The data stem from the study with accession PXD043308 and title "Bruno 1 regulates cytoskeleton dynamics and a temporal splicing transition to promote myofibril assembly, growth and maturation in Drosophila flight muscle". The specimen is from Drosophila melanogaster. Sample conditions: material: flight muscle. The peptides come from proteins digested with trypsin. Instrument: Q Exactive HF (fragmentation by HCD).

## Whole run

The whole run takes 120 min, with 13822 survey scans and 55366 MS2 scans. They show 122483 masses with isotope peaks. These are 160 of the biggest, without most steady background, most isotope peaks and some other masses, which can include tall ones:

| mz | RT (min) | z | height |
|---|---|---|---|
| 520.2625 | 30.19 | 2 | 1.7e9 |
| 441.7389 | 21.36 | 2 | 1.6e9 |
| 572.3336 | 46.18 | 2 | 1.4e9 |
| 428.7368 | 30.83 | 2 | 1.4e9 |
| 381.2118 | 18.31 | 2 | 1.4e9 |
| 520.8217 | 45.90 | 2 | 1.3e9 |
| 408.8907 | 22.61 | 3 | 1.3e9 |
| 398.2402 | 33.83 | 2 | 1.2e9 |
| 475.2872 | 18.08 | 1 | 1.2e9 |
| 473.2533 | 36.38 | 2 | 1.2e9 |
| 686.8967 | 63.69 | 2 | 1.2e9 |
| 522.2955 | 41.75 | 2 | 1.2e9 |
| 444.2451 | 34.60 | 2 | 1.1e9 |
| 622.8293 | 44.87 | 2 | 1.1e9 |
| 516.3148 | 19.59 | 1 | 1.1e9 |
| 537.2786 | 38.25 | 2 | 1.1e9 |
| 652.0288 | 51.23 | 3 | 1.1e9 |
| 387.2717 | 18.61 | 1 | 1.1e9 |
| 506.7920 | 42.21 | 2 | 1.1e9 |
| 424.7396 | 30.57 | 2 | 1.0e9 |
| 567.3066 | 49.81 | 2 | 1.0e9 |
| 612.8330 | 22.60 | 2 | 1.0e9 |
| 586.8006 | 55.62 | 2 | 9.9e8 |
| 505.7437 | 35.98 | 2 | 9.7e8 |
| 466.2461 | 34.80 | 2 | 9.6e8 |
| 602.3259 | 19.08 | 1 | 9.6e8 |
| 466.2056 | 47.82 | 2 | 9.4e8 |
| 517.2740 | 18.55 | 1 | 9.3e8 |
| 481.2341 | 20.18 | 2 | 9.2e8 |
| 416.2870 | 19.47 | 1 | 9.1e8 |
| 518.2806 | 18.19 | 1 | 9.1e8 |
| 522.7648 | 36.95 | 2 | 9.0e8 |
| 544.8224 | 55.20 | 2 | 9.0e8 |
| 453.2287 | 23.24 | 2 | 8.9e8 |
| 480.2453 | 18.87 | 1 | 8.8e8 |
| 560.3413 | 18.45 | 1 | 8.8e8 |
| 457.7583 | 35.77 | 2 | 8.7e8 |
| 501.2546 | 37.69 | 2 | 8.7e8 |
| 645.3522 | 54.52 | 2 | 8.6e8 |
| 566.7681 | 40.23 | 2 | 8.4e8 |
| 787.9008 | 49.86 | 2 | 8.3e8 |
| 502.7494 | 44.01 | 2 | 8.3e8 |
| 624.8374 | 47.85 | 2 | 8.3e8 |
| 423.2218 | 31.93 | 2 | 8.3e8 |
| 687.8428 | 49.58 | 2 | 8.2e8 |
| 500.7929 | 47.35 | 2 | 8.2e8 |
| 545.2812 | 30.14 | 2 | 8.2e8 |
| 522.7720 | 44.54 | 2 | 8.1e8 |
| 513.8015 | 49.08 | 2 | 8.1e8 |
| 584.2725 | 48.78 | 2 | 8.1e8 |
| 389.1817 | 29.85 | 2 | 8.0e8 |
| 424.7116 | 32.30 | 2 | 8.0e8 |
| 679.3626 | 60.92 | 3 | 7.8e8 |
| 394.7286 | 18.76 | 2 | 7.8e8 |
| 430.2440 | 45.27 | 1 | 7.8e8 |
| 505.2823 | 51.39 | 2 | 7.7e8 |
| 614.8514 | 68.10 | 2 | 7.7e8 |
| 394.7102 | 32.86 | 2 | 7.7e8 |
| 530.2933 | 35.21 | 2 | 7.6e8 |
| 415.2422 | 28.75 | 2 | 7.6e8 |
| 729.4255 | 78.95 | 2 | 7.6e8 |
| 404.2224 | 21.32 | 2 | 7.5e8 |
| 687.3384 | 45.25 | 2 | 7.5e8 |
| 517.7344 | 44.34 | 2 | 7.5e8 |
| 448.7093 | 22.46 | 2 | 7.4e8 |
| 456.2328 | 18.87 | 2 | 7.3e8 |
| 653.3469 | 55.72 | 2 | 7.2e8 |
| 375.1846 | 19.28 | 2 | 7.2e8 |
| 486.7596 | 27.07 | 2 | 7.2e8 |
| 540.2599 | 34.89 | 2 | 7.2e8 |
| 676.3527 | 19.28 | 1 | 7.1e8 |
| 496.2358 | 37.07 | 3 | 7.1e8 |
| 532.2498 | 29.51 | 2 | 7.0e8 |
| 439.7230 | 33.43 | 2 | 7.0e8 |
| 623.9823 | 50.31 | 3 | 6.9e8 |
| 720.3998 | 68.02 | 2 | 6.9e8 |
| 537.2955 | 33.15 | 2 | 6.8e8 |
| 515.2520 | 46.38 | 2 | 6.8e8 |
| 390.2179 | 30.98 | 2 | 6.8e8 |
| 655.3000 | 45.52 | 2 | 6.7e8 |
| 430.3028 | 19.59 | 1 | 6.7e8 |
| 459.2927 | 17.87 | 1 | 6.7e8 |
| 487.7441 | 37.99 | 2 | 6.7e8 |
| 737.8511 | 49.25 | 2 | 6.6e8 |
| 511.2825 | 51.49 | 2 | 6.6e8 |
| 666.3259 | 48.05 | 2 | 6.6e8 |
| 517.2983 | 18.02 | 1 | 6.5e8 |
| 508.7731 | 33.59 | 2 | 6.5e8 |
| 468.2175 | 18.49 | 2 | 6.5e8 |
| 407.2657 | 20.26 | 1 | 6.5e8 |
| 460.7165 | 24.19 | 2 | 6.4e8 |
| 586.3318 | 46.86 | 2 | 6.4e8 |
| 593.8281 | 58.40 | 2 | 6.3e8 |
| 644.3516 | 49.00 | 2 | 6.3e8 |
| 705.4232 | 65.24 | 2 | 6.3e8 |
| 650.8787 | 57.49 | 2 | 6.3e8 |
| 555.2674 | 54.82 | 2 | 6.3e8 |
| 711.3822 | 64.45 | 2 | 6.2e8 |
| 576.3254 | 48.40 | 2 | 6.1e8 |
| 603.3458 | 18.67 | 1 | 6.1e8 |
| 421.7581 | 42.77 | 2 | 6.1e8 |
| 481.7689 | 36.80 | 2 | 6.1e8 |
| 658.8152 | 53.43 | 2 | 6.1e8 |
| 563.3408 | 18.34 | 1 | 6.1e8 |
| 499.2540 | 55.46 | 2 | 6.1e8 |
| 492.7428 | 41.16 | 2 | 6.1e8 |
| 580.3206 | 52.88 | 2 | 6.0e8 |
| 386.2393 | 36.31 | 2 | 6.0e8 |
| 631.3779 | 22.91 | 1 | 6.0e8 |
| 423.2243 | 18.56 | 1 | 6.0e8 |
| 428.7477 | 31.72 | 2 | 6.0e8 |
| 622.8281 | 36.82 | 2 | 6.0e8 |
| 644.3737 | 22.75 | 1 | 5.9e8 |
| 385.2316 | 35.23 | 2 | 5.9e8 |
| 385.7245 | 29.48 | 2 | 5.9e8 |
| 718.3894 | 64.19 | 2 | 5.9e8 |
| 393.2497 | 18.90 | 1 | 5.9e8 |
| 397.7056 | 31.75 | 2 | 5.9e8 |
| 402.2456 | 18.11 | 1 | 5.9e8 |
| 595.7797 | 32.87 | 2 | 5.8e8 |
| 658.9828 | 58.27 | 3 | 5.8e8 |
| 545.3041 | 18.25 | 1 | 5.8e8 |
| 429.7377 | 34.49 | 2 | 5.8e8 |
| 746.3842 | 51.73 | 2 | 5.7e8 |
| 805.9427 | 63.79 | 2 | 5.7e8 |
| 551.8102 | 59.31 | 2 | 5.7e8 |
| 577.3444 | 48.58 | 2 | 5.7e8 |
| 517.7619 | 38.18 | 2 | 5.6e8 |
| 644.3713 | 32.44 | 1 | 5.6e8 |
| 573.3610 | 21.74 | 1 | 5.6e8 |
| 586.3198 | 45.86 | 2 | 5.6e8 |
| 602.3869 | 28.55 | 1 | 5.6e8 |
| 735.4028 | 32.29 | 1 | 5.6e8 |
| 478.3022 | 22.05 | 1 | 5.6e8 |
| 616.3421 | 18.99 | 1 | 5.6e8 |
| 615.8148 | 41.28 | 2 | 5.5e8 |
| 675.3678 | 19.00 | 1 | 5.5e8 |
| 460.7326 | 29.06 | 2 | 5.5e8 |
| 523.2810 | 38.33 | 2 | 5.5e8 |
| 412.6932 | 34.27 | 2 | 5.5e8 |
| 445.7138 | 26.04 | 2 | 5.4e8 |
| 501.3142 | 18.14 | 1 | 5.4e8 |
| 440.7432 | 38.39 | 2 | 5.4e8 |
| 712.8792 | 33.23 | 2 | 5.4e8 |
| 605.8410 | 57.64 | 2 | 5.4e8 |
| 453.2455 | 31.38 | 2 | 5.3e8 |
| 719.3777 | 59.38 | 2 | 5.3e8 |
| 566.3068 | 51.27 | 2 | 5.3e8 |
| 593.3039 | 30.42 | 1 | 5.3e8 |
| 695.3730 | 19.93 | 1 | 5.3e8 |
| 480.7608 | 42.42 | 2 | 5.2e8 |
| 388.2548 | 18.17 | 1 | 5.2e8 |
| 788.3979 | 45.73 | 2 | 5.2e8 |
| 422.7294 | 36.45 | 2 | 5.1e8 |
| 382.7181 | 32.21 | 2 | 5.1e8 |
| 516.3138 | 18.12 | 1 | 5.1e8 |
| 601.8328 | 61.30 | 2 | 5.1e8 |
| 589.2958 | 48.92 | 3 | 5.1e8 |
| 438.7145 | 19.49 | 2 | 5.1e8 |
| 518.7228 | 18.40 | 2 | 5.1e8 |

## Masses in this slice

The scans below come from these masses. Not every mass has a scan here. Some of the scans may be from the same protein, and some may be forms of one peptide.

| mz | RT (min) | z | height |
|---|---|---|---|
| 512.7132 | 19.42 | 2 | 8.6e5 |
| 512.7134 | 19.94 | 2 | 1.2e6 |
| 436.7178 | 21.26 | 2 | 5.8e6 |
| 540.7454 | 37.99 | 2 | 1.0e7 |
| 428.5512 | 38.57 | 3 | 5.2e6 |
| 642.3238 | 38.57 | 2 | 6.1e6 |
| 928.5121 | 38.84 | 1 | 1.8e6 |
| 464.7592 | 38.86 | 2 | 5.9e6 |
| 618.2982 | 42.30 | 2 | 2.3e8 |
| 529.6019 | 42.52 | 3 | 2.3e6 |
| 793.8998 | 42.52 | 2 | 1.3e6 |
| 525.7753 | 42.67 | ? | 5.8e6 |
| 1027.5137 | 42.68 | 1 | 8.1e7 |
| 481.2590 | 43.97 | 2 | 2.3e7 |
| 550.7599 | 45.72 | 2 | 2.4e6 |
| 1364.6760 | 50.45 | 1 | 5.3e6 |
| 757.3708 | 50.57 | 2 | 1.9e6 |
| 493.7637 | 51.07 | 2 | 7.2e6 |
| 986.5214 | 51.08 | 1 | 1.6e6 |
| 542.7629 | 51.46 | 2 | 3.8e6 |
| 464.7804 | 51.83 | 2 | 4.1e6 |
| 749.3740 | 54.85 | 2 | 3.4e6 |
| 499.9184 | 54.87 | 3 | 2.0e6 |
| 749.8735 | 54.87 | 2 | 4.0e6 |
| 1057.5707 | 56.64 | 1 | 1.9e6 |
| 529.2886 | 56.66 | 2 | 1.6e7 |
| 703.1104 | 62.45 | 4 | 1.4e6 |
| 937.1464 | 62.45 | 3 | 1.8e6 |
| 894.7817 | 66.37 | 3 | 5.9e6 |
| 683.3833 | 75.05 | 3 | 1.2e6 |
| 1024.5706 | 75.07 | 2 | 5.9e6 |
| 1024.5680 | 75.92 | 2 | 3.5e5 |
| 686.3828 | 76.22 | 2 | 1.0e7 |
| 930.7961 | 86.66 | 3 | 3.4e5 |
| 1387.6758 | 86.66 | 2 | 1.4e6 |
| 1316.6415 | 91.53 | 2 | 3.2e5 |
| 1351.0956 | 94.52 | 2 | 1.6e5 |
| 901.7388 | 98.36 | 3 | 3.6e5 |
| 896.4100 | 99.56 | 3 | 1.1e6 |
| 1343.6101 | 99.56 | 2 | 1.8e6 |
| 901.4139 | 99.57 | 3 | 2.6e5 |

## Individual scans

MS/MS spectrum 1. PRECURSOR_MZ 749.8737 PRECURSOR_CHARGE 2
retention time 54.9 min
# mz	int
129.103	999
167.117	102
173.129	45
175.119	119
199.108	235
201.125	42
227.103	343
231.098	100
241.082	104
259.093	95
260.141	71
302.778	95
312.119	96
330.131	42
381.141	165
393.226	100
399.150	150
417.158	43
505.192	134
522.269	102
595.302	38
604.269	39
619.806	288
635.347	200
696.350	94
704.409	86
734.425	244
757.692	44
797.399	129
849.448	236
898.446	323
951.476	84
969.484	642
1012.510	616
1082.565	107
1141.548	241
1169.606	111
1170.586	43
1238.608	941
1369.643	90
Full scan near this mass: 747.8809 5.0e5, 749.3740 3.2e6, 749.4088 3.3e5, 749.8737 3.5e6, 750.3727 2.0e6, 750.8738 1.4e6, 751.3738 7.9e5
Hits:
  KMPEYDVIEFAR with an M+1 precursor | 99%
Source protein: Ryanodine receptor (RyR, Q24498)
What each peak is: 175.12: y1, 393.23: y3, 522.27: y4, 635.35: y5, 734.43: y6, 849.45: y7, 1012.51: y8, 1141.55: y9, 1238.61: y10, 619.81: y10++, 1369.64: y11, 260.14: b2, 199.11: PE-CO internal, 227.10: PE internal, 505.19: PEYD internal

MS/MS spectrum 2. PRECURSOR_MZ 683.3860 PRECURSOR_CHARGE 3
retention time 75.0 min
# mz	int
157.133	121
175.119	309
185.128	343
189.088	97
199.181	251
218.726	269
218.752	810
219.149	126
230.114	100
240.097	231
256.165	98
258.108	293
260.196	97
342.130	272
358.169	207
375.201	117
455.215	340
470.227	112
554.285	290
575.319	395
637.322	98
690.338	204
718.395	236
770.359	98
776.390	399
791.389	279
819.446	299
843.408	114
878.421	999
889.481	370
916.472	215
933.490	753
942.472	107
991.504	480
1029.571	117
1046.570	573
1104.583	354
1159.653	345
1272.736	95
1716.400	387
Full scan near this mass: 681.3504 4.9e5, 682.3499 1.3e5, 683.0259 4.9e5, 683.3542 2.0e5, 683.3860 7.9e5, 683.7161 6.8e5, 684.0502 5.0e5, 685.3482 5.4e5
Hits:
  IAAYTQQIIINTSEELLK | 90%
Source protein: Ryanodine receptor (RyR, Q24498)
What each peak is: 260.20: y2, 718.40: y6, 819.45: y7, 933.49: y8, 1046.57: y9, 1159.65: y10, 1272.74: y11, 185.13: b2, 256.17: b3, 776.39: b7, 889.48: b8, 916.47: y8-NH3, 157.13: a2, 358.17: TQQ internal

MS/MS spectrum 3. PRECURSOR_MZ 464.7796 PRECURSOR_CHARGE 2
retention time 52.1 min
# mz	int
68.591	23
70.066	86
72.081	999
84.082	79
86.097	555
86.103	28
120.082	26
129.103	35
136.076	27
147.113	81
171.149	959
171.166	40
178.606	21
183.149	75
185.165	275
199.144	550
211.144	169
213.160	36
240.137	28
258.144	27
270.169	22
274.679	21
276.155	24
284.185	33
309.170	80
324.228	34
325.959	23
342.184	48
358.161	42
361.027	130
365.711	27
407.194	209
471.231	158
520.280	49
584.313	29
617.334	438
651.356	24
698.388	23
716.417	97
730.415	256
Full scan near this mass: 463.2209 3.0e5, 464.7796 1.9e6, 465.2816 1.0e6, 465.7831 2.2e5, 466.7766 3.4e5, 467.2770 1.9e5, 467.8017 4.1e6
Hits:
  VVLPLMEK | 99%
Source protein: Ryanodine receptor (RyR, Q24498)
What each peak is: 147.11: y1, 276.16: y2, 407.19: y3, 520.28: y4, 617.33: y5, 309.17: y5++, 730.42: y6, 365.71: y6++, 199.14: b2, 129.10: y1-H2O, 258.14: y2-H2O, 171.15: a2, 183.15: LP-CO internal, 185.17: VL-CO internal, 211.14: LP internal, 213.16: VL internal, 324.23: LPL internal, 342.18: PLM internal, 70.07: immonium P, 72.08: immonium V, 84.08: immonium K-NH3, 86.10: immonium L/I

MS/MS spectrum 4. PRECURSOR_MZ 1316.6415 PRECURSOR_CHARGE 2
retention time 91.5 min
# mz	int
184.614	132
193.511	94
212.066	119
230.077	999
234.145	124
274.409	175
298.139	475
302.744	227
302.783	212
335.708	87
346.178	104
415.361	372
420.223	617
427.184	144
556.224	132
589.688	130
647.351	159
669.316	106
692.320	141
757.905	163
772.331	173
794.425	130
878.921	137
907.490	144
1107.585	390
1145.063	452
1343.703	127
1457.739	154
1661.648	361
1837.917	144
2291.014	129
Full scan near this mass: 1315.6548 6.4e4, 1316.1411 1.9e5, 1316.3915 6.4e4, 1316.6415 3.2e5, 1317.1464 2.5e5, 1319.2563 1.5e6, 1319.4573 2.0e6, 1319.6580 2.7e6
Hits:
  DNIPEAEELYNHVAEIFNIWSK with an M+1 precursor | 90%
Source protein: Ryanodine receptor (RyR, Q24498)
What each peak is: 234.15: y2, 420.22: y3, 647.35: y5, 794.43: y6, 907.49: y7, 1107.59: y9, 1343.70: y11, 1457.74: y12, 1145.06: y19++, 230.08: b2, 212.07: b2-H2O, 298.14: PEA internal, 427.18: PEAE internal, 556.22: PEAEE internal

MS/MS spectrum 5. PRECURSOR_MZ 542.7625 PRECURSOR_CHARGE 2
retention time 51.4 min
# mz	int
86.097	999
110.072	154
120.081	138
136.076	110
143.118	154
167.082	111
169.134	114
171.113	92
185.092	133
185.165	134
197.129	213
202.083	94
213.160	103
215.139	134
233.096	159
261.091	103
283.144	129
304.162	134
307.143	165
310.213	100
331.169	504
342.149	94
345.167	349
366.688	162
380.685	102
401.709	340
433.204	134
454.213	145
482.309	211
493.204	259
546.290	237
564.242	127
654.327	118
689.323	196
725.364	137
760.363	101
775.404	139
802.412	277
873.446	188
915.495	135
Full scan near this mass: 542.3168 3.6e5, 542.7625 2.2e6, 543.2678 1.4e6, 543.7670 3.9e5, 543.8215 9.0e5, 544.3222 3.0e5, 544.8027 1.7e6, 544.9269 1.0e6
Hits:
  EMVASIFC[Carbamidomethyl]K | 99%
Source protein: Ryanodine receptor (RyR, Q24498)
What each peak is: 307.14: y2, 454.21: y3, 654.33: y5, 725.36: y6, 261.09: b2, 342.15: b3-H2O, 760.36: b7-H2O, 233.10: a2, 86.10: immonium L/I, 120.08: immonium F

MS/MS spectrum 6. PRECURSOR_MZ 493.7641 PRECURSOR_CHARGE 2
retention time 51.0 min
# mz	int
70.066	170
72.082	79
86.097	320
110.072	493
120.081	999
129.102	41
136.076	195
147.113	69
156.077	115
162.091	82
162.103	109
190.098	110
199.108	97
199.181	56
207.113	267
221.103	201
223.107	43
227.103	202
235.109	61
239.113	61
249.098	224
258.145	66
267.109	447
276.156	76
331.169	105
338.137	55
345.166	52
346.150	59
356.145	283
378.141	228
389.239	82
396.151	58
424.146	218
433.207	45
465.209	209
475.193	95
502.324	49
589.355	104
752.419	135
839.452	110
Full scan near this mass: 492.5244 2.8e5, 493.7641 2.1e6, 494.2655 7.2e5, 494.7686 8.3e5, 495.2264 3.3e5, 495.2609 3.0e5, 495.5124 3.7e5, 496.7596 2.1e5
Hits:
  FSYSLLEK | 99%
Source protein: Ryanodine receptor (RyR, Q24498)
What each peak is: 147.11: y1, 276.16: y2, 389.24: y3, 502.32: y4, 589.36: y5, 752.42: y6, 839.45: y7, 235.11: b2, 129.10: y1-H2O, 258.15: y2-H2O, 207.11: a2, 338.14: SYS internal, 86.10: immonium L/I, 120.08: immonium F, 136.08: immonium Y

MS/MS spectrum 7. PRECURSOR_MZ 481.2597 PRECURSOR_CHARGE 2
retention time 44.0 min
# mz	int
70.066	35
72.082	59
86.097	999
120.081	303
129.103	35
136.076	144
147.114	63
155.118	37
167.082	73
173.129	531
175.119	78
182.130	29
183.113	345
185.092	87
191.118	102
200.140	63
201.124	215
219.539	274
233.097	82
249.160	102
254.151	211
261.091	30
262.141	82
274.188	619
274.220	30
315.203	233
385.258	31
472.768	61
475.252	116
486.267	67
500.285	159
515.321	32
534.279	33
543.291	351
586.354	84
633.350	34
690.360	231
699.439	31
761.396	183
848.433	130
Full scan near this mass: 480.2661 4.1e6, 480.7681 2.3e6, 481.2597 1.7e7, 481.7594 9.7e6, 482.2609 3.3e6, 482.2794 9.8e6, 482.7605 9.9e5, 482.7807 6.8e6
Hits:
  LSAFGPDVR | 99%
Source protein: Ryanodine receptor (RyR, Q24498)
What each peak is: 175.12: y1, 274.19: y2, 486.27: y4, 543.29: y5, 690.36: y6, 761.40: y7, 848.43: y8, 201.12: b2, 183.11: b2-H2O, 254.15: b3-H2O, 173.13: a2, 70.07: immonium P, 72.08: immonium V, 86.10: immonium L/I, 120.08: immonium F

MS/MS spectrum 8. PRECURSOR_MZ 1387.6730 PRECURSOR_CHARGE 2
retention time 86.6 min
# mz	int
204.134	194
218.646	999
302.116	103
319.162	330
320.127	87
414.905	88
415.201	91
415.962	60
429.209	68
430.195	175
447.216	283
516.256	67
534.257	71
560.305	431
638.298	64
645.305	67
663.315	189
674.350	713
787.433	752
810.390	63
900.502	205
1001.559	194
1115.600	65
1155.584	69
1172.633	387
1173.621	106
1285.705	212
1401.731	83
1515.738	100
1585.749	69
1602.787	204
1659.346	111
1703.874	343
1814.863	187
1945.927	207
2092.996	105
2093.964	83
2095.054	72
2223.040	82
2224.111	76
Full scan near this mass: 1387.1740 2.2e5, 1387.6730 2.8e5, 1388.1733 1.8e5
Hits:
  TSMLTFFNQTSDDLGNTILNLQDGK with an M+1 precursor | 99%
Source protein: Ryanodine receptor (RyR, Q24498)
What each peak is: 204.13: y2, 319.16: y3, 447.22: y4, 560.31: y5, 674.35: y6, 787.43: y7, 900.50: y8, 1001.56: y9, 1115.60: y10, 1172.63: y11, 1285.71: y12, 1515.74: y14, 1602.79: y15, 1703.87: y16, 1945.93: y18, 2093.00: y19, 320.13: b3, 534.26: b5, 429.21: y4-H2O, 430.20: y4-NH3, 1155.58: y11-NH3, 1585.75: y15-NH3, 1814.86: y17-NH3, 2223.04: y20-NH3, 302.12: b3-H2O, 415.20: b4-H2O, 516.26: b5-H2O, 663.32: b6-H2O, 810.39: b7-H2O

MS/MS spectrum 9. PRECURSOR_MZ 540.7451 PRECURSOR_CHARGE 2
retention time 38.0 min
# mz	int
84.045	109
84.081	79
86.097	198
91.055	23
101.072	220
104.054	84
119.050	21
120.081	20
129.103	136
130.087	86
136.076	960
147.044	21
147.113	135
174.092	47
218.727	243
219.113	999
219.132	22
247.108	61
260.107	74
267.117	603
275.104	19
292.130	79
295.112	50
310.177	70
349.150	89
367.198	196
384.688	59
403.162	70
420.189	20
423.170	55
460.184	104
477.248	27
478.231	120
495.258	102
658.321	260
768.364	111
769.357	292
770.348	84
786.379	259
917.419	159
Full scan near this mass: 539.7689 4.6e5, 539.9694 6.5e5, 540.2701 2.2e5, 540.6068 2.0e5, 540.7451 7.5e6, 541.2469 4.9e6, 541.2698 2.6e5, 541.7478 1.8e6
Hits:
  YMQYQGYK | 99%
Source protein: Ryanodine receptor (RyR, Q24498)
What each peak is: 147.11: y1, 310.18: y2, 367.20: y3, 495.26: y4, 658.32: y5, 786.38: y6, 917.42: y7, 295.11: b2, 423.17: b3, 129.10: y1-H2O, 130.09: y1-NH3, 477.25: y4-H2O, 478.23: y4-NH3, 769.36: y6-NH3, 267.12: a2, 260.11: MQ internal, 292.13: QY internal, 349.15: YQG internal, 420.19: QYQ internal, 84.05: immonium Q-NH3, 84.08: immonium K-NH3, 101.07: immonium Q, 104.05: immonium M, 136.08: immonium Y

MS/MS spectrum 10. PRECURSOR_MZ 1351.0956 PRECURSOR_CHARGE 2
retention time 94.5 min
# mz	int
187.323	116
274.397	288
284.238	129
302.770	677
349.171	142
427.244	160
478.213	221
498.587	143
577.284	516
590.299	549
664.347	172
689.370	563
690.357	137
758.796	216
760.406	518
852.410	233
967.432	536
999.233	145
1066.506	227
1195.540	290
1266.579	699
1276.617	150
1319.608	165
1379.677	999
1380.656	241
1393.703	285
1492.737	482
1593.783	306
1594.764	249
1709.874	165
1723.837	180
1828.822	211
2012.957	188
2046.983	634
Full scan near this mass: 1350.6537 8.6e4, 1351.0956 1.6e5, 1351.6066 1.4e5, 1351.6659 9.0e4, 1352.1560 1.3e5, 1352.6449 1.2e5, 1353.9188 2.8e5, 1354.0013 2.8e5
Hits:
  MESC[Carbamidomethyl]M[Oxidation]PNLETILAEVDQFVESDK | 60%
  M[Oxidation]ESC[Carbamidomethyl]MPNLETILAEVDQFVESDK | 25%
The peaks do not settle the modification site.
Source protein: Ryanodine receptor (RyR, Q24498)
What each peak is, assuming the first: 349.17: y3, 478.21: y4, 577.28: y5, 852.41: y7, 967.43: y8, 1066.51: y9, 1195.54: y10, 1266.58: y11, 1379.68: y12, 1492.74: y13, 1593.78: y14, 2046.98: y18

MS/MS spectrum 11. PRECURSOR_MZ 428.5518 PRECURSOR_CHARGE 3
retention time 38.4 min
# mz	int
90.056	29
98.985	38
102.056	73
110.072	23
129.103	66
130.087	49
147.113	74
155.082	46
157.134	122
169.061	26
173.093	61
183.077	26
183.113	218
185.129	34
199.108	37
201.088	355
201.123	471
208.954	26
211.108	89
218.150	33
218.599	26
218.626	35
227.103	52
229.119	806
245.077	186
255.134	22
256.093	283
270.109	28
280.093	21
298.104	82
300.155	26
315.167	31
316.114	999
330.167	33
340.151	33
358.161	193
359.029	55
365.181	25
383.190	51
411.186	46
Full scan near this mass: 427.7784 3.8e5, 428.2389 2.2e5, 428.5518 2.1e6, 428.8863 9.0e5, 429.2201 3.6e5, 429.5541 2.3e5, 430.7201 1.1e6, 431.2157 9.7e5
Hits:
  LAENSHDIWAK | 90%
Source protein: Ryanodine receptor (RyR, Q24498)
What each peak is: 147.11: y1, 218.15: y2, 185.13: b2, 129.10: y1-H2O, 130.09: y1-NH3, 201.12: y2-NH3, 411.19: b4-NH3, 157.13: a2, 102.06: immonium E, 110.07: immonium H

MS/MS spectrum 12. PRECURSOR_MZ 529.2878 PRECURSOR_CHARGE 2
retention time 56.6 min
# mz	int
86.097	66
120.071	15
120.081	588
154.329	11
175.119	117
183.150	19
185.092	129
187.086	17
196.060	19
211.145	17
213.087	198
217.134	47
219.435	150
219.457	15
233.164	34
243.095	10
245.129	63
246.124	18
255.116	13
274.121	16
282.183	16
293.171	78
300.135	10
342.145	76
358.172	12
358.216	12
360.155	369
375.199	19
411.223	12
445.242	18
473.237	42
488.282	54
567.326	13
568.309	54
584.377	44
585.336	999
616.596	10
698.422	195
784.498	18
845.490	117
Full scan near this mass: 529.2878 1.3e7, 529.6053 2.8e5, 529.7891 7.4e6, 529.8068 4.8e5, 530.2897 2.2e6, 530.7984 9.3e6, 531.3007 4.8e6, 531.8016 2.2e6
Hits:
  DPFLPLAER | 99%
Source protein: Ryanodine receptor (RyR, Q24498)
What each peak is: 175.12: y1, 375.20: y3, 488.28: y4, 585.34: y5, 293.17: y5++, 698.42: y6, 845.49: y7, 213.09: b2, 360.16: b3, 473.24: b4, 358.17: y3-NH3, 567.33: y5-H2O, 568.31: y5-NH3, 342.15: b3-H2O, 185.09: a2, 445.24: a4, 183.15: LP-CO internal, 211.15: LP internal, 217.13: PF-CO internal, 245.13: PF internal, 282.18: PLA internal, 411.22: PLAE internal, 86.10: immonium L/I, 120.08: immonium F

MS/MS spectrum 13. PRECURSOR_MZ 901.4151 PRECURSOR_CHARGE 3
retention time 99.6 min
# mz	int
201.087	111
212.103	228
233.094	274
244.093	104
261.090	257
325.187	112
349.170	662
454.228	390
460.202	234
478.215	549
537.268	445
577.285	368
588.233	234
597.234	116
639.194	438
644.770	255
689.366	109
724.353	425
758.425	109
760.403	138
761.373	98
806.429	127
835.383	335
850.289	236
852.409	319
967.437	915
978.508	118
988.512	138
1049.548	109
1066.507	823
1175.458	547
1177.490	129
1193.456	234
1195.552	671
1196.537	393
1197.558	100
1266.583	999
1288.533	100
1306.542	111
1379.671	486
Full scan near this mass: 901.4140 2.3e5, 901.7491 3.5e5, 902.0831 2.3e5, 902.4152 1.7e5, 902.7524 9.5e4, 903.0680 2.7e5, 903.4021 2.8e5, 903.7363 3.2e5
Hits:
  MESC[Carbamidomethyl]M[Oxidation]PNLETILAEVDQFVESDK with an M+1 precursor | 75%
  MESC[Carbamidomethyl]MP[Oxidation]NLETILAEVDQFVESDK with an M+1 precursor | 5%
The peaks do not settle the modification site.
Source protein: Ryanodine receptor (RyR, Q24498)
What each peak is, assuming the first: 349.17: y3, 478.22: y4, 577.29: y5, 724.35: y6, 852.41: y7, 967.44: y8, 1066.51: y9, 1195.55: y10, 1266.58: y11, 1379.67: y12, 261.09: b2, 460.20: y4-H2O, 835.38: y7-NH3, 233.09: a2, 201.09: AE internal, 212.10: PN internal, 244.09: DQ internal, 325.19: PNL internal, 454.23: PNLE internal

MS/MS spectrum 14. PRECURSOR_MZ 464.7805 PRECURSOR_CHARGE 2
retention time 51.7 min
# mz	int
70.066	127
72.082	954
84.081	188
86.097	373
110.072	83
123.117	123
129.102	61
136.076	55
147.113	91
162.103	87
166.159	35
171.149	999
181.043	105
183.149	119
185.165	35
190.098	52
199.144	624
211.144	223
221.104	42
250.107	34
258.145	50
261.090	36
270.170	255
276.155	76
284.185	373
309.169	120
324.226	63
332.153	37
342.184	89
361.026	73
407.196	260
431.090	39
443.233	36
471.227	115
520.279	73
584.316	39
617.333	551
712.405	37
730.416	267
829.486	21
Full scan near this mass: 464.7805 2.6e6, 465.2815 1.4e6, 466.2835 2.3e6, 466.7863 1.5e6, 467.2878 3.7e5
Same precursor as scan 3 and at about the same time. Shared peaks include that scan's b2, y1, y2, y3, y4, y5, y5++ and y6.
Hits:
  VVLPLMEK | 99%
Source protein: Ryanodine receptor (RyR, Q24498)
What each peak is: 147.11: y1, 276.16: y2, 407.20: y3, 520.28: y4, 617.33: y5, 309.17: y5++, 730.42: y6, 829.49: y7, 199.14: b2, 129.10: y1-H2O, 258.15: y2-H2O, 712.41: y6-H2O, 171.15: a2, 183.15: LP-CO internal, 211.14: LP internal, 261.09: ME internal, 324.23: LPL internal, 342.18: PLM internal, 471.23: PLME internal, 70.07: immonium P, 72.08: immonium V, 84.08: immonium K-NH3, 86.10: immonium L/I

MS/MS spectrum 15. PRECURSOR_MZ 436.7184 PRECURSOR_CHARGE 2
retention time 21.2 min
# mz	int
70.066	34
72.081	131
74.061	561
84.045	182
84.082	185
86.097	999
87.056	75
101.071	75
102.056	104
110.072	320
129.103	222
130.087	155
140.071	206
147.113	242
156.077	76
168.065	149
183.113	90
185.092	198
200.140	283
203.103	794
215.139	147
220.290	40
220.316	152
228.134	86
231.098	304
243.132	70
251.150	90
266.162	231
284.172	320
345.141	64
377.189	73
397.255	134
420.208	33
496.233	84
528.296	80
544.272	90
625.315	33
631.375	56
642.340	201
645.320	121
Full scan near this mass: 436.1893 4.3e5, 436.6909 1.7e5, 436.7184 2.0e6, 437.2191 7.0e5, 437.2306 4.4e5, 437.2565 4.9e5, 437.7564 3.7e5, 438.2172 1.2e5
Hits:
  TENMLHK | 99%
Source protein: Ryanodine receptor (RyR, Q24498)
What each peak is: 147.11: y1, 284.17: y2, 397.26: y3, 528.30: y4, 642.34: y5, 231.10: b2, 345.14: b3, 129.10: y1-H2O, 130.09: y1-NH3, 266.16: y2-H2O, 625.32: y5-NH3, 377.19: y6-H2O++, 74.06: a1, 203.10: a2, 251.15: LH internal, 496.23: NMLH internal, 84.05: immonium E-H2O, 84.08: immonium K-NH3, 86.10: immonium L/I, 87.06: immonium N, 102.06: immonium E, 110.07: immonium H

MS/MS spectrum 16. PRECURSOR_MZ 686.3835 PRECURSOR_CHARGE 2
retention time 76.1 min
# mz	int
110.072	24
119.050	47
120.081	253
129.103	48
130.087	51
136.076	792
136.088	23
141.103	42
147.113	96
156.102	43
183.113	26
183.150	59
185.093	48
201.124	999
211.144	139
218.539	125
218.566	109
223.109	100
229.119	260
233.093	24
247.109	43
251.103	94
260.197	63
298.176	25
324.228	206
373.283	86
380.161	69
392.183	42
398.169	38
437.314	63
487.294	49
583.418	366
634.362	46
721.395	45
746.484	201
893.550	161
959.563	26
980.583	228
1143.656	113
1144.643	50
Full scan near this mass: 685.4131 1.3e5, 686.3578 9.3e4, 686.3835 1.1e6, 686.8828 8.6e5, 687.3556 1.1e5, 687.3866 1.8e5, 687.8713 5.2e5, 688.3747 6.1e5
Hits:
  DIYSFYPLLIK | 99%
Source protein: Ryanodine receptor (RyR, Q24498)
What each peak is: 147.11: y1, 260.20: y2, 373.28: y3, 583.42: y5, 746.48: y6, 893.55: y7, 980.58: y8, 1143.66: y9, 229.12: b2, 392.18: b3, 129.10: y1-H2O, 130.09: y1-NH3, 201.12: a2, 183.15: PL-CO internal, 211.14: PL internal, 223.11: YS-CO internal, 233.09: YS-H2O internal, 251.10: YS internal, 324.23: PLL internal, 380.16: YSF-H2O internal, 398.17: YSF internal, 437.31: PLLI internal, 487.29: YPLL internal, 120.08: immonium F, 136.08: immonium Y

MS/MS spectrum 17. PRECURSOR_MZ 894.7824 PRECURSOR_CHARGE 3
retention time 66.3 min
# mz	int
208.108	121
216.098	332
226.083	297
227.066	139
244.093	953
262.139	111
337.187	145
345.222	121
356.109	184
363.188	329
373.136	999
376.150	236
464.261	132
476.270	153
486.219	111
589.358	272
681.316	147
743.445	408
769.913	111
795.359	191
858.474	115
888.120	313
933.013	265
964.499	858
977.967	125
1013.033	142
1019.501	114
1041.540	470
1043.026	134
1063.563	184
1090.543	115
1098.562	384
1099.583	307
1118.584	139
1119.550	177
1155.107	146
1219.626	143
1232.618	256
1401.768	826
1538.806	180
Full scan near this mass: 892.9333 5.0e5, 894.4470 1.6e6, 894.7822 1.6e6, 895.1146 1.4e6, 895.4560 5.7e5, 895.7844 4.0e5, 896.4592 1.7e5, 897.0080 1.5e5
Hits:
  NEELNGC[Carbamidomethyl]GGVIHPQLVPYDLLTDK with an M+1 precursor | 99%
Source protein: Ryanodine receptor (RyR, Q24498)
What each peak is: 262.14: y2, 363.19: y3, 476.27: y4, 589.36: y5, 964.50: y8, 1063.56: y9, 1401.77: y12, 1538.81: y13, 769.91: y13++, 933.01: y17++, 1013.03: y18++, 1041.54: y19++, 1098.56: y20++, 1155.11: y21++, 1219.63: y22++, 244.09: b2, 373.14: b3, 486.22: b4, 226.08: b2-H2O, 227.07: b2-NH3, 356.11: b3-NH3, 216.10: a2, 376.15: PYD internal

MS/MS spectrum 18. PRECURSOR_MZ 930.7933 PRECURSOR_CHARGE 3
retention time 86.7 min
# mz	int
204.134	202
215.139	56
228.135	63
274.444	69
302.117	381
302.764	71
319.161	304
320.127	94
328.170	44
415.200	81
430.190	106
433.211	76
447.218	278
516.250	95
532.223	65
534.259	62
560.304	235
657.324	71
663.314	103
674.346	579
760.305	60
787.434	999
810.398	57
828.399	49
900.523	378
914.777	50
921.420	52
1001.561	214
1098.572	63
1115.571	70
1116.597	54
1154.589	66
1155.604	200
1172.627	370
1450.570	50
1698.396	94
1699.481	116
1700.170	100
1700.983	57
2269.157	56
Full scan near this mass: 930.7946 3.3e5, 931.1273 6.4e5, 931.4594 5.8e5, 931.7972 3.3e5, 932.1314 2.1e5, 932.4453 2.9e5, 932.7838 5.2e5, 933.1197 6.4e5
Hits:
  TSM[Oxidation]LTFFNQTSDDLGNTILNLQDGK with an M+1 precursor | 80%
  TSM[Oxidation]LTFFN[Deamidated]QTSDDLGNTILNLQDGK | 5%
Deamidation and a 13C precursor both add about 1 Da.
Source protein: Ryanodine receptor (RyR, Q24498)
What each peak is, assuming the first: 204.13: y2, 319.16: y3, 447.22: y4, 560.30: y5, 674.35: y6, 787.43: y7, 900.52: y8, 1001.56: y9, 1172.63: y11, 430.19: y4-NH3, 657.32: y6-NH3, 1098.57: y10-NH3, 1155.60: y11-NH3, 215.14: LT internal, 228.14: LN internal

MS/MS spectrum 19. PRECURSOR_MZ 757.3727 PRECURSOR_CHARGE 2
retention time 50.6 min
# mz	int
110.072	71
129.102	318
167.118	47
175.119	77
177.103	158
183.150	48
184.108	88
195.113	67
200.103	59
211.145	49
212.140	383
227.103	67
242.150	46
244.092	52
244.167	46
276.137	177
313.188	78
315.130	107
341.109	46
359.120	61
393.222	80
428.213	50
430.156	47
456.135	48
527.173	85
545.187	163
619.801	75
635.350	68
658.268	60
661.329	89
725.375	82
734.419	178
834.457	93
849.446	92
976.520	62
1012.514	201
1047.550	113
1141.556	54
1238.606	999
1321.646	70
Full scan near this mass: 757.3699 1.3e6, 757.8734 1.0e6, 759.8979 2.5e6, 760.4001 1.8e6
Hits:
  KM[Oxidation]PEYDVIEFAR | 99%
Source protein: Ryanodine receptor (RyR, Q24498)
What each peak is: 175.12: y1, 393.22: y3, 635.35: y5, 734.42: y6, 849.45: y7, 1012.51: y8, 1141.56: y9, 1238.61: y10, 619.80: y10++, 276.14: b2, 1321.65: y11-CH4SO, 212.14: b2-CH4SO, 725.38: precursor-CH4SO++, 227.10: PE internal

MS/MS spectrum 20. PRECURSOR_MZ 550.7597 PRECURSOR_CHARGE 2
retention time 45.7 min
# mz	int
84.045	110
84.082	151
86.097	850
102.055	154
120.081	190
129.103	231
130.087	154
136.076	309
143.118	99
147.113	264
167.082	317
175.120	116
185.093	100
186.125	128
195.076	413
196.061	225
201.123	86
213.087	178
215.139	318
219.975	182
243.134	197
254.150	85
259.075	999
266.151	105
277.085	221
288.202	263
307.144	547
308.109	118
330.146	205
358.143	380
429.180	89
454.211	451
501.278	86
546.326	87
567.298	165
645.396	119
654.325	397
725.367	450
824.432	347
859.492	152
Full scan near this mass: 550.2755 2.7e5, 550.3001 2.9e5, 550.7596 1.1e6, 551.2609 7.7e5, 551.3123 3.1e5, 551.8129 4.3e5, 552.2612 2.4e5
Against scan 5, this peptide measures about 15.99 Da heavier. The peaks in common include scan 5's y2, y3, y5 and y6. Shifted by that mass: that scan's b2 to 277.09.
Hits:
  EM[Oxidation]VASIFC[Carbamidomethyl]K | 99%
Source protein: Ryanodine receptor (RyR, Q24498)
What each peak is: 147.11: y1, 307.14: y2, 454.21: y3, 567.30: y4, 654.33: y5, 725.37: y6, 824.43: y7, 277.09: b2, 129.10: y1-H2O, 130.09: y1-NH3, 213.09: b2-CH4SO, 259.08: b2-H2O, 358.14: b3-H2O, 429.18: b4-H2O, 102.06: a1, 201.12: SI internal, 308.11: FC[Carbamidomethyl] internal, 84.05: immonium E-H2O, 84.08: immonium K-NH3, 86.10: immonium L/I, 120.08: immonium F

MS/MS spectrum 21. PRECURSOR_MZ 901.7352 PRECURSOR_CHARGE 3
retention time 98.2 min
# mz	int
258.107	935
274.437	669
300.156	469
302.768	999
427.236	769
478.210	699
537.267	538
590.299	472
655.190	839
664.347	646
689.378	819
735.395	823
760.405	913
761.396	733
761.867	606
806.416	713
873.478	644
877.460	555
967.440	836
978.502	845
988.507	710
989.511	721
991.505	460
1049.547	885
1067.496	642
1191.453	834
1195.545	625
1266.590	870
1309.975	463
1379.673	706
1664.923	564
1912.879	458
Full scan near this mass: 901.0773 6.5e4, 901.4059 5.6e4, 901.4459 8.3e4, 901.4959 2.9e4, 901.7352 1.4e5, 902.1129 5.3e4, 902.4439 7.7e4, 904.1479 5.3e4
Hits:
  MESC[Carbamidomethyl]M[Oxidation]PNLETILAEVDQFVESDK with an M+2 precursor | 60%
  M[Oxidation]ESC[Carbamidomethyl]MPNLETILAEVDQFVESDK with an M+2 precursor | 15%
  M[Oxidation]ESC[Carbamidomethyl]MPN[Deamidated]LETILAEVDQFVESDK with an M+1 precursor | 10%
Source protein: Ryanodine receptor (RyR, Q24498)
What each peak is, assuming the first: 967.44: y8, 1195.55: y10, 1266.59: y11, 1379.67: y12, 655.19: b5, 1191.45: b10-H2O, 300.16: AEV internal

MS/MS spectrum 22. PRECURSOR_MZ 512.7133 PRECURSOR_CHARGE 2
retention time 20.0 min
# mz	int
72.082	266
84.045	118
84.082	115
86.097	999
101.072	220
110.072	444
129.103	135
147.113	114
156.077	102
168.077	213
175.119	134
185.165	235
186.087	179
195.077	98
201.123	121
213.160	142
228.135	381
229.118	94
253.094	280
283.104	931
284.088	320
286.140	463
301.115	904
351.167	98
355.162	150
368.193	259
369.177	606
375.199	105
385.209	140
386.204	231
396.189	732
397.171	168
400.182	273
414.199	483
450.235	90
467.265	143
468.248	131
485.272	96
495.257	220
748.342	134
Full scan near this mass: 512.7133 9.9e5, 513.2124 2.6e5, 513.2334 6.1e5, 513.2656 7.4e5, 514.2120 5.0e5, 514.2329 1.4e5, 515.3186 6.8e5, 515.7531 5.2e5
Hits:
  EM[Oxidation]QNMAER | 50%
  EMQNM[Oxidation]AER | 40%
The peaks do not settle the modification site.
Source protein: Ryanodine receptor (RyR, Q24498)
What each peak is, assuming the first: 175.12: y1, 375.20: y3, 748.34: y6, 84.05: immonium E-H2O, 101.07: immonium Q

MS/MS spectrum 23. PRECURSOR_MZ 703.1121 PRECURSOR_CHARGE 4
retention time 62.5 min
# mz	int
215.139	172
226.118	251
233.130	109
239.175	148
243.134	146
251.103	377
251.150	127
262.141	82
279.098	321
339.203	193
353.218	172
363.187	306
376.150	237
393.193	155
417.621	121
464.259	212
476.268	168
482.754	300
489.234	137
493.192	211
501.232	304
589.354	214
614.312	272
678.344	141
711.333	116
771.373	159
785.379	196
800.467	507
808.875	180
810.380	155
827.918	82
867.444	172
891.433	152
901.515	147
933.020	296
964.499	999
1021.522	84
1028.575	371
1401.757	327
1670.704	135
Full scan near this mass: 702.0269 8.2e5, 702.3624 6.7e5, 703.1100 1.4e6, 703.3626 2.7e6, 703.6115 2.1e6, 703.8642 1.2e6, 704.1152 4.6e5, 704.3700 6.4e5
Hits:
  KNEELNGC[Carbamidomethyl]GGVIHPQLVPYDLLTDK | 90%
Source protein: Ryanodine receptor (RyR, Q24498)
What each peak is: 262.14: y2, 363.19: y3, 476.27: y4, 589.35: y5, 867.44: y7, 964.50: y8, 482.75: y8++, 1401.76: y12, 933.02: y17++, 501.23: b4, 614.31: b5, 785.38: b7, 393.19: b7++, 226.12: b2-NH3, 711.33: b6-NH3, 808.88: b15-NH3++, 215.14: LT internal, 243.13: EL internal, 251.10: YD-CO internal, 251.15: IH internal, 279.10: YD internal, 339.20: PQL internal, 376.15: PYD internal, 489.23: PYDL internal

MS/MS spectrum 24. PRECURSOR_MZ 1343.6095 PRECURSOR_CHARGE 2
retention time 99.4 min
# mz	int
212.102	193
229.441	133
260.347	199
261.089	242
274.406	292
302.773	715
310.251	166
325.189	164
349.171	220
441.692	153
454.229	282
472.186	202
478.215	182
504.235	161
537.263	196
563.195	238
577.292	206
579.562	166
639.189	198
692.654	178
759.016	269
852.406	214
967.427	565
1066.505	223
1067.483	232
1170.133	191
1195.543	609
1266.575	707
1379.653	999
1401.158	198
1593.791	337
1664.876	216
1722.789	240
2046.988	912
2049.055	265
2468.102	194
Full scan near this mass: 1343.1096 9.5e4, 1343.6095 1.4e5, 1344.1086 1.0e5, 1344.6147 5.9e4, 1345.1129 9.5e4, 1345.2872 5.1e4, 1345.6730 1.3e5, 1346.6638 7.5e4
Hits:
  MESC[Carbamidomethyl]MPNLETILAEVDQFVESDK with an M+1 precursor | 99%
Source protein: Ryanodine receptor (RyR, Q24498)
What each peak is: 349.17: y3, 478.22: y4, 577.29: y5, 852.41: y7, 967.43: y8, 1066.51: y9, 1195.54: y10, 1266.58: y11, 1379.65: y12, 1593.79: y14, 2046.99: y18, 261.09: b2, 639.19: b5, 212.10: PN internal, 454.23: PNLE internal

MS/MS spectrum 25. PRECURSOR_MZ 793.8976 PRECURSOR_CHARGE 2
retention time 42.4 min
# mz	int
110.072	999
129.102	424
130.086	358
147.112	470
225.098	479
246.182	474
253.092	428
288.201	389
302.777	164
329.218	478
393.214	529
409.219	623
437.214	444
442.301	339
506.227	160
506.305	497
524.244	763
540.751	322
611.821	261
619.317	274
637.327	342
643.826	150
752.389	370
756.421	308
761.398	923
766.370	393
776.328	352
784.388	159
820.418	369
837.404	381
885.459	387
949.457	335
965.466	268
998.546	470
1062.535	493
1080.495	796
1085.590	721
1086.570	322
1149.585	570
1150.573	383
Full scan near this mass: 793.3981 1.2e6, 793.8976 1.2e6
Hits:
  IADHSLEAQDIM[Oxidation]VK with an M+1 precursor | 99%
Source protein: Ryanodine receptor (RyR, Q24498)
What each peak is: 147.11: y1, 246.18: y2, 393.21: y3, 506.31: y4, 820.42: y7, 949.46: y8, 1062.54: y9, 1149.59: y10, 643.83: y11++, 437.21: b4, 524.24: b5, 637.33: b6, 766.37: b7, 837.40: b8, 965.47: b9, 1080.50: b10, 540.75: b10++, 129.10: y1-H2O, 130.09: y1-NH3, 329.22: y3-CH4SO, 442.30: y4-CH4SO, 756.42: y7-CH4SO, 885.46: y8-CH4SO, 998.55: y9-CH4SO, 611.82: y11-CH4SO++, 506.23: b5-H2O, 619.32: b6-H2O, 409.22: a4, 761.40: precursor-CH4SO++, 784.39: precursor-H2O++, 225.10: HS internal, 253.09: DH internal, 110.07: immonium H

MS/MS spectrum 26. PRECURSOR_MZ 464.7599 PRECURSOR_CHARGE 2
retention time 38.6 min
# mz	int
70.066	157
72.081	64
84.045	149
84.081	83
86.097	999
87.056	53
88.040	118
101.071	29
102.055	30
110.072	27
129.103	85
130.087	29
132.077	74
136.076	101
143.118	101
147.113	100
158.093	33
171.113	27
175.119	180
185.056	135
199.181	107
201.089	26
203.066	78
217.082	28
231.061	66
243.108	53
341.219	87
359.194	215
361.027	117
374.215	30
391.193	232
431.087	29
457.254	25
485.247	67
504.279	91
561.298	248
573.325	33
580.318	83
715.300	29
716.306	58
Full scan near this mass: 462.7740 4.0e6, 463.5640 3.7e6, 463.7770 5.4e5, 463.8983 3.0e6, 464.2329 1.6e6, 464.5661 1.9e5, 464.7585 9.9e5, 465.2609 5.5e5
Hits:
  NQLTLPDK | 95%
Source protein: Ryanodine receptor (RyR, Q24498)
What each peak is: 147.11: y1, 359.19: y3, 573.33: y5, 243.11: b2, 129.10: y1-H2O, 130.09: y1-NH3, 87.06: a1, 70.07: immonium P, 84.05: immonium Q-NH3, 84.08: immonium K-NH3, 86.10: immonium L/I, 88.04: immonium D, 101.07: immonium Q
Apparently also in the isolation window: DDAREQLGISER (3+), giving 175.12: y1, 231.06: b2, 391.19: y3, 504.28: y4, 561.30: y5, 715.30: b6

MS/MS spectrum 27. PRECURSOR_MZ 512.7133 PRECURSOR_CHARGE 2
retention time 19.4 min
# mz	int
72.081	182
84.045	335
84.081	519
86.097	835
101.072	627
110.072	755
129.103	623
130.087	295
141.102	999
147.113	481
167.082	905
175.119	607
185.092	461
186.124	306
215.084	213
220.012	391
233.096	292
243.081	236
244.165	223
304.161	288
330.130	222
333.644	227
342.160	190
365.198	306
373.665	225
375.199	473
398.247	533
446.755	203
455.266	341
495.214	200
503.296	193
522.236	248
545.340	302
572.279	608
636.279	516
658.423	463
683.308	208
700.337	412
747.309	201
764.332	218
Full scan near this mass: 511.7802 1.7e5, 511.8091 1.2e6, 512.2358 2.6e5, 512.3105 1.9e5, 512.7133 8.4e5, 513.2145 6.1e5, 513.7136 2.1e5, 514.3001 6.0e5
Hits:
  EMQNM[Oxidation]AER | 99%
Source protein: Ryanodine receptor (RyR, Q24498)
What each peak is: 175.12: y1, 304.16: y2, 375.20: y3, 522.24: y4, 636.28: y5, 764.33: y6, 572.28: y5-CH4SO, 700.34: y6-CH4SO, 747.31: y6-NH3, 373.67: y6-H2O++, 243.08: b2-H2O, 233.10: a2, 84.05: immonium E-H2O, 101.07: immonium Q

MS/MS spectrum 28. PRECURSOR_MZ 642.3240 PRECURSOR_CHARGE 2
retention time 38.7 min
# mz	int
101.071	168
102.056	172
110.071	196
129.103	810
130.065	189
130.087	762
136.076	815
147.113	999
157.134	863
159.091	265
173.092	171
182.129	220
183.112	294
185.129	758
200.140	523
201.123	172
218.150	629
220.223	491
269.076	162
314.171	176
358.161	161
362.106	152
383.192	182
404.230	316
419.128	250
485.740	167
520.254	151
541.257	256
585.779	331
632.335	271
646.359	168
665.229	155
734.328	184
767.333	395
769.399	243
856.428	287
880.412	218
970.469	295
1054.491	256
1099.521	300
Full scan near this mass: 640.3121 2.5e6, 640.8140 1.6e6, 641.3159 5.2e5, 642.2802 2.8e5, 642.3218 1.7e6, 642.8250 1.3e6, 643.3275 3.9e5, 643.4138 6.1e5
Same neutral mass as scan 11, at another charge and at about the same time. Shared peaks include scan 11's b2, y1 and y2.
Hits:
  LAENSHDIWAK | 99%
Source protein: Ryanodine receptor (RyR, Q24498)
What each peak is: 147.11: y1, 218.15: y2, 404.23: y3, 632.34: y5, 769.40: y6, 856.43: y7, 970.47: y8, 485.74: y8++, 1099.52: y9, 585.78: y10++, 185.13: b2, 314.17: b3, 767.33: b7, 880.41: b8, 129.10: y1-H2O, 130.09: y1-NH3, 200.14: y2-H2O, 201.12: y2-NH3, 541.26: y9-H2O++, 157.13: a2, 102.06: immonium E, 110.07: immonium H, 159.09: immonium W

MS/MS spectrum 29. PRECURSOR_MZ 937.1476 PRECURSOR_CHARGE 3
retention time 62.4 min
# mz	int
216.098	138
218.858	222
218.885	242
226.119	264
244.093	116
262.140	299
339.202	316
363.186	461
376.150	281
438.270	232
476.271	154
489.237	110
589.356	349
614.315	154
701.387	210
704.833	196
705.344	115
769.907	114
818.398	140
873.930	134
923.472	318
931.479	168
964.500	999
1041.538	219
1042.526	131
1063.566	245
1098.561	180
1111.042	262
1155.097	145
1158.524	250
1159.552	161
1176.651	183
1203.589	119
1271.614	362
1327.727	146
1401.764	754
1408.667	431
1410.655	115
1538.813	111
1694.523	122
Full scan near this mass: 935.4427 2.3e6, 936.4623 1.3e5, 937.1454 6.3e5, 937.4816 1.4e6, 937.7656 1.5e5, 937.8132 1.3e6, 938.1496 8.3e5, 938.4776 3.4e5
Same neutral mass as scan 23, at another charge and at about the same time. The peaks in common include scan 23's b5, y2, y3, y4, y5, y8 and y12.
Hits:
  KNEELNGC[Carbamidomethyl]GGVIHPQLVPYDLLTDK | 99%
Source protein: Ryanodine receptor (RyR, Q24498)
What each peak is: 262.14: y2, 363.19: y3, 476.27: y4, 589.36: y5, 964.50: y8, 1063.57: y9, 1176.65: y10, 1401.76: y12, 701.39: y12++, 1538.81: y13, 769.91: y13++, 1041.54: y19++, 1098.56: y20++, 1155.10: y21++, 614.32: b5, 1158.52: b11, 1271.61: b12, 1408.67: b13, 704.83: b13++, 873.93: b16++, 923.47: b17++, 1111.04: b20++, 226.12: b2-NH3, 931.48: precursor-NH3+++, 216.10: NE-CO internal, 244.09: NE internal, 339.20: PQL internal, 376.15: PYD internal, 438.27: PQLV internal, 489.24: PYDL internal

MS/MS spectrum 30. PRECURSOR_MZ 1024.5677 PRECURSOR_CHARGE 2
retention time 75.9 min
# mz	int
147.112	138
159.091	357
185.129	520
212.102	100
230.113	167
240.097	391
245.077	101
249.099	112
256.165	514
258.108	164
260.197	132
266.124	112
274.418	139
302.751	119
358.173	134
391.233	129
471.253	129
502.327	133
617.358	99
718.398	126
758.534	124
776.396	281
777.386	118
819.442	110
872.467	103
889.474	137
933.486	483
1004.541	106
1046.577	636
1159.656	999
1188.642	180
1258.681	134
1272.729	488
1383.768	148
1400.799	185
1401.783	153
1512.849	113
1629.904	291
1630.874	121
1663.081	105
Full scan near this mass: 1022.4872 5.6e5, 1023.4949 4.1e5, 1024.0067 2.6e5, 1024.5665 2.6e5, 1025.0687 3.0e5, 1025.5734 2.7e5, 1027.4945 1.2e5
The same neutral mass as scan 2, at another charge. Recurring here: scan 2's b8, y2, y6, y7, y8, y9, y10 and y11.
Hits:
  IAAYTQQIIINTSEELLK | 99%
Source protein: Ryanodine receptor (RyR, Q24498)
What each peak is: 147.11: y1, 260.20: y2, 502.33: y4, 718.40: y6, 819.44: y7, 933.49: y8, 1046.58: y9, 1159.66: y10, 1272.73: y11, 1400.80: y12, 1629.90: y14, 185.13: b2, 256.17: b3, 776.40: b7, 889.47: b8, 1383.77: y12-NH3, 212.10: TQ-H2O internal, 230.11: TQ internal, 358.17: TQQ internal, 471.25: TQQI internal

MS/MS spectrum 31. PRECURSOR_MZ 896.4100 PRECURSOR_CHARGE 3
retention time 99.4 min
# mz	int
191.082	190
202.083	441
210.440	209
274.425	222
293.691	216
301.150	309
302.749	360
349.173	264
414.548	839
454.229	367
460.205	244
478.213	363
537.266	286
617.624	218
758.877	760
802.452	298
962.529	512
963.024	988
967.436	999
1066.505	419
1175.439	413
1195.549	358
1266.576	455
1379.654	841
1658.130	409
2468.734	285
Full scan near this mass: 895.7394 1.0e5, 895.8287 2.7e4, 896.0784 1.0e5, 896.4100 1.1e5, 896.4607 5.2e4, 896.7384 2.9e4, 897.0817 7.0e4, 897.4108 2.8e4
Hits:
  MESC[Carbamidomethyl]MPNLETILAEVDQFVESDK with an M+2 precursor | 90%
Source protein: Ryanodine receptor (RyR, Q24498)
What each peak is: 349.17: y3, 478.21: y4, 967.44: y8, 1066.51: y9, 1195.55: y10, 1266.58: y11, 1379.65: y12, 460.21: y4-H2O, 1175.44: b10-H2O, 454.23: PNLE internal

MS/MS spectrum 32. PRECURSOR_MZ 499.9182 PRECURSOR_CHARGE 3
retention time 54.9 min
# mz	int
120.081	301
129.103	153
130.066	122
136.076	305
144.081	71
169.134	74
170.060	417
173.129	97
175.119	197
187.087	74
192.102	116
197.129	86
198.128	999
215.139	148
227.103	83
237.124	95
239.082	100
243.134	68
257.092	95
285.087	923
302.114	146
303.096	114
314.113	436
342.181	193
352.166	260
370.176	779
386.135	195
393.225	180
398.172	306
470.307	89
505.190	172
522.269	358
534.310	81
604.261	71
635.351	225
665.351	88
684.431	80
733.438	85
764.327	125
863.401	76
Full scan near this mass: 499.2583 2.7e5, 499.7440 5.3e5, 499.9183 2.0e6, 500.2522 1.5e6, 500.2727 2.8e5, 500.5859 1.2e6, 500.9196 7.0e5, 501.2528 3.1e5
Relative to scan 19, the neutral mass is about 16.00 Da lighter. Recurring here: scan 19's y1, y3 and y5.
Hits:
  KMPEYDVIEFAR | 90%
Source protein: Ryanodine receptor (RyR, Q24498)
What each peak is: 175.12: y1, 393.23: y3, 522.27: y4, 635.35: y5, 764.33: b6, 863.40: b7, 505.19: PEYD internal, 604.26: PEYDV internal, 120.08: immonium F, 136.08: immonium Y

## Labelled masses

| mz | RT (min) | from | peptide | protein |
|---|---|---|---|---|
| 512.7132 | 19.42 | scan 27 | EMQNM[Oxidation]AER | RyR |
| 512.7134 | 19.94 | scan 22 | EM[Oxidation]QNMAER (site uncertain) | RyR |
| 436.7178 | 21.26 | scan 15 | TENMLHK | RyR |
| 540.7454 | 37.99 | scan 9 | YMQYQGYK | RyR |
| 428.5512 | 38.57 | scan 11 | LAENSHDIWAK | RyR |
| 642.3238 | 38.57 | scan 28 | LAENSHDIWAK | RyR |
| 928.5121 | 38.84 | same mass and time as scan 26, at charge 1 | NQLTLPDK | RyR |
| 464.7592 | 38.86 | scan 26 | NQLTLPDK | RyR |
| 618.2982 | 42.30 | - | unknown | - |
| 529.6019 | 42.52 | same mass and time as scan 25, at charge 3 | IADHSLEAQDIM[Oxidation]VK with an M+1 precursor | RyR |
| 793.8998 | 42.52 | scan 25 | IADHSLEAQDIM[Oxidation]VK with an M+1 precursor | RyR |
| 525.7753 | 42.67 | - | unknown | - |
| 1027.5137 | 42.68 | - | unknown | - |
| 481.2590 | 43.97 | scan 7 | LSAFGPDVR | RyR |
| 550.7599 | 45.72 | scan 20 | EM[Oxidation]VASIFC[Carbamidomethyl]K | RyR |
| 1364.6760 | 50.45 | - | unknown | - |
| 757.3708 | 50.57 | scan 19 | KM[Oxidation]PEYDVIEFAR | RyR |
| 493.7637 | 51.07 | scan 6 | FSYSLLEK | RyR |
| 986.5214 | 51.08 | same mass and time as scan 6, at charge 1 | FSYSLLEK | RyR |
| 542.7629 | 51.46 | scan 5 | EMVASIFC[Carbamidomethyl]K | RyR |
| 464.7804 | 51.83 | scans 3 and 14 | VVLPLMEK | RyR |
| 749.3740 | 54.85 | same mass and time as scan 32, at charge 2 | KMPEYDVIEFAR | RyR |
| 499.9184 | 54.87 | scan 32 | KMPEYDVIEFAR | RyR |
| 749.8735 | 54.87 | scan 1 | KMPEYDVIEFAR with an M+1 precursor | RyR |
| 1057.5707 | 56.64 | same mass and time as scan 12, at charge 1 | DPFLPLAER | RyR |
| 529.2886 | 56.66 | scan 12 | DPFLPLAER | RyR |
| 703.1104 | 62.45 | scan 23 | KNEELNGC[Carbamidomethyl]GGVIHPQLVPYDLLTDK | RyR |
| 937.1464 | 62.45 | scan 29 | KNEELNGC[Carbamidomethyl]GGVIHPQLVPYDLLTDK | RyR |
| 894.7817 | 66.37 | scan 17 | NEELNGC[Carbamidomethyl]GGVIHPQLVPYDLLTDK with an M+1 precursor | RyR |
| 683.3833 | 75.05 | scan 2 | IAAYTQQIIINTSEELLK | RyR |
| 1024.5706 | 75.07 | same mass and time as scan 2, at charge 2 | IAAYTQQIIINTSEELLK | RyR |
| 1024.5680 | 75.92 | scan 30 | IAAYTQQIIINTSEELLK | RyR |
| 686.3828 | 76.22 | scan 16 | DIYSFYPLLIK | RyR |
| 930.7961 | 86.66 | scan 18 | TSM[Oxidation]LTFFNQTSDDLGNTILNLQDGK with an M+1 precursor (uncertain) | RyR |
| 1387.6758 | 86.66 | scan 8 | TSMLTFFNQTSDDLGNTILNLQDGK with an M+1 precursor | RyR |
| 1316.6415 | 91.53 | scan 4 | DNIPEAEELYNHVAEIFNIWSK with an M+1 precursor | RyR |
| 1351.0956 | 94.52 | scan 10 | MESC[Carbamidomethyl]M[Oxidation]PNLETILAEVDQFVESDK (site uncertain) | RyR |
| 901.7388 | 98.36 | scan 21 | MESC[Carbamidomethyl]M[Oxidation]PNLETILAEVDQFVESDK with an M+2 precursor (modification uncertain) | RyR |
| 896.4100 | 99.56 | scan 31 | MESC[Carbamidomethyl]MPNLETILAEVDQFVESDK with an M+2 precursor | RyR |
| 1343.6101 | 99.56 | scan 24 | MESC[Carbamidomethyl]MPNLETILAEVDQFVESDK with an M+1 precursor | RyR |
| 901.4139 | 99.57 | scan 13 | MESC[Carbamidomethyl]M[Oxidation]PNLETILAEVDQFVESDK with an M+1 precursor (site uncertain) | RyR |

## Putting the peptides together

- Scans 1, 2, 3, 4, 5, 6, 7, 8, 9, 10, 11, 12, 13, 14, 15, 16, 17, 18, 19, 20, 21, 22, 23, 24, 25, 26, 27, 28, 29, 30, 31 and 32: 19 peptides of Ryanodine receptor (RyR, Q24498). These scans cover residues 2969-2987, 2989-3013, 3028-3035, 3059-3066, 3106-3113, 3141-3149, 3158-3166, 3194-3218, 3335-3371, 3444-3470, 3475-3481, 3513-3523, 3535-3556 and 3655-3674 of its 5127 residues.